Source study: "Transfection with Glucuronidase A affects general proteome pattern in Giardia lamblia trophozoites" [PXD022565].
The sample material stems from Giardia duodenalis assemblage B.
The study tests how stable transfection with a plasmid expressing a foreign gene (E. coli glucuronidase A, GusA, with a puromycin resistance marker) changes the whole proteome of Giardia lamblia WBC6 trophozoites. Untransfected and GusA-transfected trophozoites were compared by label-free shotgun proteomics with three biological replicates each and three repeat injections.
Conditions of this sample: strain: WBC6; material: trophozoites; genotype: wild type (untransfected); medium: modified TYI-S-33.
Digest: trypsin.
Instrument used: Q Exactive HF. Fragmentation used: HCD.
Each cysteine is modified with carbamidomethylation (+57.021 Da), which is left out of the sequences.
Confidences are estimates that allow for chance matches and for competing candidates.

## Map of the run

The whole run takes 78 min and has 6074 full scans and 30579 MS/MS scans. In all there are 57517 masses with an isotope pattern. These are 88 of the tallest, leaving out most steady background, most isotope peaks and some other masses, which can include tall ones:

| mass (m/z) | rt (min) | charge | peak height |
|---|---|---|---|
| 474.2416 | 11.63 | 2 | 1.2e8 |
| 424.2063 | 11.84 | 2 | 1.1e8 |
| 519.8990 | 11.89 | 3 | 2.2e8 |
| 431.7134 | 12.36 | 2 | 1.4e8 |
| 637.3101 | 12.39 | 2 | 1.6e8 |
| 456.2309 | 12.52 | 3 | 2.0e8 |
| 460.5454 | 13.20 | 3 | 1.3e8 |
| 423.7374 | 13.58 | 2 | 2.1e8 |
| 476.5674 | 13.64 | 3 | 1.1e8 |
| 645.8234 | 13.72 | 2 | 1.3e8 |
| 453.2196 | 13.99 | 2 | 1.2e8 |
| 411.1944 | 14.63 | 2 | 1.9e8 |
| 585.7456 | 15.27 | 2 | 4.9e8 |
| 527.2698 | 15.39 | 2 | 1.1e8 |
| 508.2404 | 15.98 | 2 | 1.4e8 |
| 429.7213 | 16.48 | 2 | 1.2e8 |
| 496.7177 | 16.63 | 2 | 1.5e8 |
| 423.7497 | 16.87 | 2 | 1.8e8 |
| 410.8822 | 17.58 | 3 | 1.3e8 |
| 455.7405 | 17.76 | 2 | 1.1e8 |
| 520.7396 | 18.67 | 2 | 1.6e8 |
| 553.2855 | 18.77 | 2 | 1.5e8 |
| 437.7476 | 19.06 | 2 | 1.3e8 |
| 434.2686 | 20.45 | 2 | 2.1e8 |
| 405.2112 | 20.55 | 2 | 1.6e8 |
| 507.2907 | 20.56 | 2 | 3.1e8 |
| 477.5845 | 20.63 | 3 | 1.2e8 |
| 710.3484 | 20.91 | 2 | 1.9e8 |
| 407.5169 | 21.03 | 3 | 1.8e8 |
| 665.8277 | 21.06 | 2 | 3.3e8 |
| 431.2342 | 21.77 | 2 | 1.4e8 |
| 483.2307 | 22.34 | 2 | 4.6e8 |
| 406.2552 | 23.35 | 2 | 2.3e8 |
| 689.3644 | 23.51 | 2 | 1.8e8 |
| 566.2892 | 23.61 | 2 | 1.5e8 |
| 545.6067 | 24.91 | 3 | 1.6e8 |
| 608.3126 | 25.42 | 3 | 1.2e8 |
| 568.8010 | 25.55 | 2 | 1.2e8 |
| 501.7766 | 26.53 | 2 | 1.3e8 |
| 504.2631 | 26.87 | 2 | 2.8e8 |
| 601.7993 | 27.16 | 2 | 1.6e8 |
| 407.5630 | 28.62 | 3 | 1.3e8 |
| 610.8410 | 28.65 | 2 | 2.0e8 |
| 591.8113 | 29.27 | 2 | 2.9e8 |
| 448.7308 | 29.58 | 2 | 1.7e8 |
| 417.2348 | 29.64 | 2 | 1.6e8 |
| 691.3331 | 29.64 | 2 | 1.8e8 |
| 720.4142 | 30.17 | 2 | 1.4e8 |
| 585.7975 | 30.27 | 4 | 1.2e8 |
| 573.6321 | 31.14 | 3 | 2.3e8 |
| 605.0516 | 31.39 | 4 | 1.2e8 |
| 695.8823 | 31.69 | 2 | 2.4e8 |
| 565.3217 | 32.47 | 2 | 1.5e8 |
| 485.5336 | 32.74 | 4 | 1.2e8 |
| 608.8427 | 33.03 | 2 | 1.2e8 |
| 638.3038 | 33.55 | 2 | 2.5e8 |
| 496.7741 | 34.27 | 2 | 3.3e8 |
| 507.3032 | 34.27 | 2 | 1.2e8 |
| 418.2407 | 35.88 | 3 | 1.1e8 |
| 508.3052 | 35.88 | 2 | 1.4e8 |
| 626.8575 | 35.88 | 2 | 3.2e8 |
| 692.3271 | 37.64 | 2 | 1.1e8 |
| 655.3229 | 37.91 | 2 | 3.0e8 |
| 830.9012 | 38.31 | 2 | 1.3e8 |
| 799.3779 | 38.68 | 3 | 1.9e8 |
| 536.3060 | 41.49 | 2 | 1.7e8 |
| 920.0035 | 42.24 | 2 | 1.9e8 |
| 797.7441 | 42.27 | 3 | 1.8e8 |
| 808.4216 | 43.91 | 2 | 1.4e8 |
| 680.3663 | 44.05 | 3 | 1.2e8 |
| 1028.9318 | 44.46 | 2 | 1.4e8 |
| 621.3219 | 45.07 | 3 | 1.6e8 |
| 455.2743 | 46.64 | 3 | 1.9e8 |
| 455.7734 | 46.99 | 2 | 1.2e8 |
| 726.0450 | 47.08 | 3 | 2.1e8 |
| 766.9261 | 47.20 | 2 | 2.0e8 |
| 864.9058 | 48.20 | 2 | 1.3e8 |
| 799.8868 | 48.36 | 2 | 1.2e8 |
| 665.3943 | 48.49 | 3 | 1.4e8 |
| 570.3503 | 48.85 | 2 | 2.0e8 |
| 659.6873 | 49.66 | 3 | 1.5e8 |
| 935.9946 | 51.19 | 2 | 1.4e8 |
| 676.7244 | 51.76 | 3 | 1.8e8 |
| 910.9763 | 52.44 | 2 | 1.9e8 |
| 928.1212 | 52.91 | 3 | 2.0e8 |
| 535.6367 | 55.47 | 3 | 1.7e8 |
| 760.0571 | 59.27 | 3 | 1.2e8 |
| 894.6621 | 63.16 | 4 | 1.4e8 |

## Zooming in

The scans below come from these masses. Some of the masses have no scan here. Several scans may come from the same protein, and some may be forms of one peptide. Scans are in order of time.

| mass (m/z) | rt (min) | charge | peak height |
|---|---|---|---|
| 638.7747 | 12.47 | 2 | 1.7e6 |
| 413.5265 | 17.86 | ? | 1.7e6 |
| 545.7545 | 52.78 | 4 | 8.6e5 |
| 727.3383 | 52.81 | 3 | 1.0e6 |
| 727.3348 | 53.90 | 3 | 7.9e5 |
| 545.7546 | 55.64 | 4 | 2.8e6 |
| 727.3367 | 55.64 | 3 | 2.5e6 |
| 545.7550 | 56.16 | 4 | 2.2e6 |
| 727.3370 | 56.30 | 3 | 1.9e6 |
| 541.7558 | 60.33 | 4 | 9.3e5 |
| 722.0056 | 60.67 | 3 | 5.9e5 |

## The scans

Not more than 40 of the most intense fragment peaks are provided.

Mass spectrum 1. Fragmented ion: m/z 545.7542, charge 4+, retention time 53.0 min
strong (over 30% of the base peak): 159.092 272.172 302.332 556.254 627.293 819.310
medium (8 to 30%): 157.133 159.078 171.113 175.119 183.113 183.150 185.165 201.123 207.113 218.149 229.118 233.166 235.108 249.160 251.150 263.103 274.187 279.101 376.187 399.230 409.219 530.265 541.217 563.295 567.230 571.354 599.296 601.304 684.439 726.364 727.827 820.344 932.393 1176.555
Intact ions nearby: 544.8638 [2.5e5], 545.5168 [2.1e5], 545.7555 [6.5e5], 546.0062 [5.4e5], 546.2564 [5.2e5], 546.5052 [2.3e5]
Call: LHSAM[Oxidation]AVLDFFLHDCKME
Conf.: 0.99
Alternative assignments: n/a
Source protein: ornithine carbamoyltransferase (QR46_4600, A0A132NMX2)
Peak labels: 627.29 (b6); 819.31 (y6); 556.25 (b5); 251.15 (b2); 409.22 (b4); 376.19 (int(LDF)); 279.10 (y2); 563.30 (b6-CH4SO); 726.36 (b7); 541.22 (int(HDCK)); 599.30 (a6); 932.39 (y7); 727.83 (y11^2); 567.23 (y4)

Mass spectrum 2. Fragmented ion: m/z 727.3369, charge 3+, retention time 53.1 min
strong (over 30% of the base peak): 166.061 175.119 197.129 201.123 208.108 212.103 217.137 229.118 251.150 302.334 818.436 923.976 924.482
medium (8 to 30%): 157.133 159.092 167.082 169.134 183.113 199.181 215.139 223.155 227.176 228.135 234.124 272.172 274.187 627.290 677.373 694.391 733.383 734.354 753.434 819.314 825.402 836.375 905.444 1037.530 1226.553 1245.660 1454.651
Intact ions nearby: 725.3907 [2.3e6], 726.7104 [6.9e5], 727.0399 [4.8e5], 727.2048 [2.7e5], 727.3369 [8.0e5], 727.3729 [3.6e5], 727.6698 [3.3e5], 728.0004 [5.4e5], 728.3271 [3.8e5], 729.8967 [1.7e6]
The same neutral mass as scan 1, at another charge and at about the same time. Recurring here: scan 1's b2, b6 and y6.
Call: LHSAM[Oxidation]AVLDFFLHDCKME
Conf.: 0.90
Alternative assignments: n/a
Source protein: ornithine carbamoyltransferase (QR46_4600, A0A132NMX2)
Peak labels: 251.15 (b2); 223.16 (a2); 819.31 (y6); 627.29 (b6); 1454.65 (y11); 1226.55 (y9)

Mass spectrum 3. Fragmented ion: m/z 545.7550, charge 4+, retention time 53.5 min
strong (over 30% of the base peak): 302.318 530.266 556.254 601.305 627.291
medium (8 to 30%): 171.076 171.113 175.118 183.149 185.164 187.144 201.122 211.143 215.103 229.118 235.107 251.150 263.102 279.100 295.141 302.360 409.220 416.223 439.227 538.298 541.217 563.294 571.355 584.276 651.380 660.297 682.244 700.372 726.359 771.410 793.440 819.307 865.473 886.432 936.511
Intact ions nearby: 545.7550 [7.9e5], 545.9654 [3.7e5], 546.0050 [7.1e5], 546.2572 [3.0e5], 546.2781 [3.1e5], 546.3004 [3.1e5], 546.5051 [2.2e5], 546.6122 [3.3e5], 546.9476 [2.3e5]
The same neutral mass as scan 2, in a different charge state and at about the same time. Recurring here: that scan's b2, b6 and y6.
Call: LHSAM[Oxidation]AVLDFFLHDCKME
Conf.: 0.90
Alternative assignments: n/a
Source protein: ornithine carbamoyltransferase (QR46_4600, A0A132NMX2)
Peak labels: 627.29 (b6); 556.25 (b5); 819.31 (y6); 279.10 (y2); 251.15 (b2); 726.36 (b7); 563.29 (b6-CH4SO); 409.22 (b4); 541.22 (int(HDCK))
Looks chimeric with: NPVQVLVDAVANSGPR (3+), giving 175.12 (y1); 416.22 (y4); 439.23 (b4); 530.27 (y5); 538.30 (b5); 601.31 (y6); 651.38 (b6); 700.37 (y7); 771.41 (y8); 865.47 (b8); 886.43 (y9); 936.51 (b9)

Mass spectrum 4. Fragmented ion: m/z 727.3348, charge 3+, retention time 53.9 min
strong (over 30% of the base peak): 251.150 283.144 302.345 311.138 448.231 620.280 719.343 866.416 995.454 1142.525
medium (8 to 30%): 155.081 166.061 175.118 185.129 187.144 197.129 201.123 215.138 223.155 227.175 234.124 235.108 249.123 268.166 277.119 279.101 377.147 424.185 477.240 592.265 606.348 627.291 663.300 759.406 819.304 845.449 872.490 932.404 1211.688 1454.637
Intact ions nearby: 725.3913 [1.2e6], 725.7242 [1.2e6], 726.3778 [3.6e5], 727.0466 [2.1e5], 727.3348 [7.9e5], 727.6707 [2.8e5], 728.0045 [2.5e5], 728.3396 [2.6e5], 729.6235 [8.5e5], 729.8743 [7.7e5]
Same neutral mass as scan 1, at another charge. The peaks in common include scan 1's b2, b6, y2, y6 and y7.
Call: LHSAM[Oxidation]AVLDFFLHDCKME
Conf.: 0.90
Alternative assignments: n/a
Source protein: ornithine carbamoyltransferase (QR46_4600, A0A132NMX2)
Peak labels: 251.15 (b2); 819.30 (y6); 223.16 (a2); 627.29 (b6); 1454.64 (y11); 932.40 (y7); 279.10 (y2)

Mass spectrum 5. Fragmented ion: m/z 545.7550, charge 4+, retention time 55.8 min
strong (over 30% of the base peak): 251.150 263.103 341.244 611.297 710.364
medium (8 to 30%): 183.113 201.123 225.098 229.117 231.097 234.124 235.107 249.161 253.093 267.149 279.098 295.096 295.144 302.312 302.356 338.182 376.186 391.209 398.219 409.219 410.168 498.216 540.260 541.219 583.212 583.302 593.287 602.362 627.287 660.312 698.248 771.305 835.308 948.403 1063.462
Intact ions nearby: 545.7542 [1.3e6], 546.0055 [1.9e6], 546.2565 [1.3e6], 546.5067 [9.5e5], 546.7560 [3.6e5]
Call: LHSAMAVLDFFLHDCKM[Oxidation]E
Conf.: 0.99
Alternative assignments: n/a
Source protein: ornithine carbamoyltransferase (QR46_4600, A0A132NMX2)
Peak labels: 611.30 (b6); 251.15 (b2); 710.36 (b7); 263.10 (int(DF)); 235.11 (int(DF-CO)); 229.12 (int(LD)); 835.31 (y6); 540.26 (b5); 410.17 (int(DFF)); 409.22 (b4); 231.10 (y2-CH4SO); 295.10 (y2); 593.29 (b6-H2O); 391.21 (b4-H2O); 376.19 (int(LDF)); 541.22 (int(HDCK)); 583.30 (a6); 267.15 (int(FF-CO)); 295.14 (int(FF)); 253.09 (int(HD)); 398.22 (int(FLH)); 771.31 (y6-CH4SO); 338.18 (b3); 698.25 (y5); 201.12 (int(LD-CO)); 225.10 (int(HS))

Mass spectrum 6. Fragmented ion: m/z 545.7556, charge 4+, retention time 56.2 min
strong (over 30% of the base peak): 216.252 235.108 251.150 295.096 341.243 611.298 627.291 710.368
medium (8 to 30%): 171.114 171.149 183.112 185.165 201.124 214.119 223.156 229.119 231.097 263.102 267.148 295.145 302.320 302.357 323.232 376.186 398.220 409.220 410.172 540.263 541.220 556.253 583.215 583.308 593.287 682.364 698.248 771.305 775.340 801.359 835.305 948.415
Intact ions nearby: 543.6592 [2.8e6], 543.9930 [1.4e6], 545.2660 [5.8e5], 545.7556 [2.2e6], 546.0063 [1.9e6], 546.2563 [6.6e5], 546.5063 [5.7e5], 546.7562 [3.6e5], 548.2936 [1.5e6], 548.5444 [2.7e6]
The same precursor as scan 5 and at about the same time. The peaks in common include scan 5's b2, b4, b5, b6, b7, y2, y5 and y6.
Call: LHSAMAVLDFFLHDCKM[Oxidation]E
Conf.: 0.99
Alternative assignments: n/a
Source protein: ornithine carbamoyltransferase (QR46_4600, A0A132NMX2)
Peak labels: 611.30 (b6); 251.15 (b2); 710.37 (b7); 295.10 (y2); 835.31 (y6); 410.17 (int(DFF)); 409.22 (b4); 376.19 (int(LDF)); 540.26 (b5); 593.29 (b6-H2O); 541.22 (int(HDCK)); 231.10 (y2-CH4SO); 771.31 (y6-CH4SO); 398.22 (int(FLH)); 583.22 (y4); 698.25 (y5); 223.16 (a2)

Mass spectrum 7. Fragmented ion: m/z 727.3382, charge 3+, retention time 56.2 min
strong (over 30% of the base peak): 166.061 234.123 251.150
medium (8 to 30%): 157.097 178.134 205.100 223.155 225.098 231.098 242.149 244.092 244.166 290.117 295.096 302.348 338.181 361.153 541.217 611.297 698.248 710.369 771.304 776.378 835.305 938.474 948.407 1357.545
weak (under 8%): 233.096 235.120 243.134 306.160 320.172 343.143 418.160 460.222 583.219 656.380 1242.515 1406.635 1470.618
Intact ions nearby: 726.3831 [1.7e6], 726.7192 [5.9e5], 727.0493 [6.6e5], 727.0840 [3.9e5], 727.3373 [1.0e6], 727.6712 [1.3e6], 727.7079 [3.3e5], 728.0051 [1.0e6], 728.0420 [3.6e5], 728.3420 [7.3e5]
Same neutral mass as scan 6, at another charge and at about the same time. Shared peaks include that scan's b2, b6, b7, y2, y4, y5 and y6.
Call: LHSAMAVLDFFLHDCKM[Oxidation]E
Conf.: 0.99
Alternative assignments: n/a
Source protein: ornithine carbamoyltransferase (QR46_4600, A0A132NMX2)
Peak labels: 251.15 (b2); 223.16 (a2); 361.15 (int(SAMA)); 338.18 (b3); 290.12 (int(SAM)); 835.31 (y6); 710.37 (b7); 295.10 (y2); 611.30 (b6); 541.22 (int(HDCK)); 771.30 (y6-CH4SO); 225.10 (int(HS)); 938.47 (b9); 231.10 (y2-CH4SO); 698.25 (y5); 1357.55 (y10); 1406.64 (y11-CH4SO); 583.22 (y4); 1242.52 (y9); 320.17 (b3-H2O); 418.16 (y6^2)

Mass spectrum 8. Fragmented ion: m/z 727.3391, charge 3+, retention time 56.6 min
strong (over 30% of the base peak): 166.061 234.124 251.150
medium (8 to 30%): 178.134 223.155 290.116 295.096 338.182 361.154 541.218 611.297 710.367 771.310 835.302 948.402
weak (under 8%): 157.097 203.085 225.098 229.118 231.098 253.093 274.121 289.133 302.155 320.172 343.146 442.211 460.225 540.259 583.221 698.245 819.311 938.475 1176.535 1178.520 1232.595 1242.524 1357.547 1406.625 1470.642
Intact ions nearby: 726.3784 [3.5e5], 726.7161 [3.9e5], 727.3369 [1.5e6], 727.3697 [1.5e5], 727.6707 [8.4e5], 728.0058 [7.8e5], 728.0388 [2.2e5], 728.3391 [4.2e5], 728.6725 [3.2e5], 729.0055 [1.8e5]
Same neutral mass as scan 6, in a different charge state and at about the same time. The peaks in common include that scan's b2, b5, b6, b7, y2, y4, y5 and y6.
Call: LHSAMAVLDFFLHDCKM[Oxidation]E
Conf.: 0.99
Alternative assignments: n/a
Source protein: ornithine carbamoyltransferase (QR46_4600, A0A132NMX2)
Peak labels: 251.15 (b2); 223.16 (a2); 361.15 (int(SAMA)); 835.30 (y6); 338.18 (b3); 290.12 (int(SAM)); 710.37 (b7); 295.10 (y2); 948.40 (y7); 611.30 (b6); 541.22 (int(HDCK)); 771.31 (y6-CH4SO); 938.48 (b9); 231.10 (y2-CH4SO); 225.10 (int(HS)); 698.25 (y5); 1470.64 (y11); 583.22 (y4); 320.17 (b3-H2O); 203.09 (int(AM)); 1357.55 (y10); 229.12 (int(LD)); 302.16 (int(MAV)); 289.13 (int(CK)); 274.12 (int(AMA)); 253.09 (int(HD)); 1242.52 (y9); 540.26 (b5)

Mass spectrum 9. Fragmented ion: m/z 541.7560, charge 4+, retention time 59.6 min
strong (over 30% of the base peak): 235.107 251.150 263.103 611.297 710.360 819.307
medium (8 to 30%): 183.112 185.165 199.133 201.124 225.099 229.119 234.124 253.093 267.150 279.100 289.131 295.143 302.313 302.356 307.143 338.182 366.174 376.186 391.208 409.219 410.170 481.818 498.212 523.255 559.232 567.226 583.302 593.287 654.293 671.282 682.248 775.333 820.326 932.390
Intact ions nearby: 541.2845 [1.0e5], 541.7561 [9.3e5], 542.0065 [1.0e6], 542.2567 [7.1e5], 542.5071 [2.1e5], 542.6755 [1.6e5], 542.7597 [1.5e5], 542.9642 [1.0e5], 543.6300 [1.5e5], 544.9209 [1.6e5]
Relative to scan 4, this peptide measures about 15.99 Da lighter. The peaks in common include scan 4's b2, y2, y6 and y7. Shifted by that mass: scan 4's b6 to 611.30.
Call: LHSAMAVLDFFLHDCKME
Conf.: 0.99
Alternative assignments: n/a
Source protein: ornithine carbamoyltransferase (QR46_4600, A0A132NMX2)
Peak labels: 611.30 (b6); 235.11 (int(DF-CO)); 710.36 (b7); 251.15 (b2); 819.31 (y6); 263.10 (int(DF)); 279.10 (y2); 229.12 (int(LD)); 410.17 (int(DFF)); 409.22 (b4); 593.29 (b6-H2O); 932.39 (y7); 583.30 (a6); 376.19 (int(LDF)); 523.26 (int(LDFF)); 567.23 (y4); 267.15 (int(FF-CO)); 253.09 (int(HD)); 682.25 (y5); 295.14 (int(FF)); 289.13 (int(CK)); 391.21 (b4-H2O); 366.17 (int(LHD)); 201.12 (int(LD-CO)); 338.18 (b3); 671.28 (y10^2); 225.10 (int(HS))

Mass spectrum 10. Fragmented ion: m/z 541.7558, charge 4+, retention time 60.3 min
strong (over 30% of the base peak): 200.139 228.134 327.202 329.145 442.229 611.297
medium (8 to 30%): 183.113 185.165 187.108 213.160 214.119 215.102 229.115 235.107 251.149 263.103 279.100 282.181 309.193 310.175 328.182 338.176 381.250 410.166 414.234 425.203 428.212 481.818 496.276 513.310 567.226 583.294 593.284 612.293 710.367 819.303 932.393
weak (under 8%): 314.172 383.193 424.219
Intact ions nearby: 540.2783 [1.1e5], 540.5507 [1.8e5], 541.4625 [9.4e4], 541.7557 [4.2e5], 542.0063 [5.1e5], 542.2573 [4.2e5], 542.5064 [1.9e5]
Same precursor as scan 9. Shared peaks include scan 9's b2, b3, b6, b7, y2, y4, y6 and y7.
Call: LHSAMAVLDFFLHDCKME
Conf.: 0.90
Alternative assignments: n/a
Source protein: ornithine carbamoyltransferase (QR46_4600, A0A132NMX2)
Peak labels: 611.30 (b6); 819.30 (y6); 710.37 (b7); 251.15 (b2); 279.10 (y2); 410.17 (y6^2); 593.28 (b6-H2O); 932.39 (y7); 567.23 (y4); 338.18 (b3)

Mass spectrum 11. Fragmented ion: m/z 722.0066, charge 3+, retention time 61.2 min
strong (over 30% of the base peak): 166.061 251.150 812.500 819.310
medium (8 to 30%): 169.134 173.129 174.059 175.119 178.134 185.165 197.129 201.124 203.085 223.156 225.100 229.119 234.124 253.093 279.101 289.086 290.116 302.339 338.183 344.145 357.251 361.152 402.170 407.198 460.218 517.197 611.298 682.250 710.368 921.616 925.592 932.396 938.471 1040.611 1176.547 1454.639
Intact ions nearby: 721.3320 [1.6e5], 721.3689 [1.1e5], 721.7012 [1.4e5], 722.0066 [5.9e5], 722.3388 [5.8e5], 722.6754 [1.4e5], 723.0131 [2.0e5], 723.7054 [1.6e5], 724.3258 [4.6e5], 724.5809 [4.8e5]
The same neutral mass as scan 9, in a different charge state, but 2 min later. Recurring here: scan 9's b2, b3, b6, b7, y2, y5, y6 and y7.
Call: LHSAMAVLDFFLHDCKME
Conf.: 0.99
Alternative assignments: n/a
Source protein: ornithine carbamoyltransferase (QR46_4600, A0A132NMX2)
Peak labels: 251.15 (b2); 819.31 (y6); 223.16 (a2); 361.15 (int(SAMA)); 710.37 (b7); 290.12 (int(SAM)); 932.40 (y7); 338.18 (b3); 938.47 (b9); 279.10 (y2); 611.30 (b6); 1454.64 (y11); 682.25 (y5); 407.20 (y3)

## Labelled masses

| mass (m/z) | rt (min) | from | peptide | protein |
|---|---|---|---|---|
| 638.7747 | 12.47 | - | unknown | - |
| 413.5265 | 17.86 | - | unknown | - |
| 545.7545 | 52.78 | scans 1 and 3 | LHSAM[Oxidation]AVLDFFLHDCKME | ornithine carbamoyltransferase (A0A132NMX2) |
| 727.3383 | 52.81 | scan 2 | LHSAM[Oxidation]AVLDFFLHDCKME | ornithine carbamoyltransferase (A0A132NMX2) |
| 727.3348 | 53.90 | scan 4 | LHSAM[Oxidation]AVLDFFLHDCKME | ornithine carbamoyltransferase (A0A132NMX2) |
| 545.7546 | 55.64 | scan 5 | LHSAMAVLDFFLHDCKM[Oxidation]E | ornithine carbamoyltransferase (A0A132NMX2) |
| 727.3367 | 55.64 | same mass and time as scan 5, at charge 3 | LHSAMAVLDFFLHDCKM[Oxidation]E | ornithine carbamoyltransferase (A0A132NMX2) |
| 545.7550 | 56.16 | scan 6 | LHSAMAVLDFFLHDCKM[Oxidation]E | ornithine carbamoyltransferase (A0A132NMX2) |
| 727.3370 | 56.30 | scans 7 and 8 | LHSAMAVLDFFLHDCKM[Oxidation]E | ornithine carbamoyltransferase (A0A132NMX2) |
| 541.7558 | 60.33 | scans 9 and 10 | LHSAMAVLDFFLHDCKME | ornithine carbamoyltransferase (A0A132NMX2) |
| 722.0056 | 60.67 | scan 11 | LHSAMAVLDFFLHDCKME | ornithine carbamoyltransferase (A0A132NMX2) |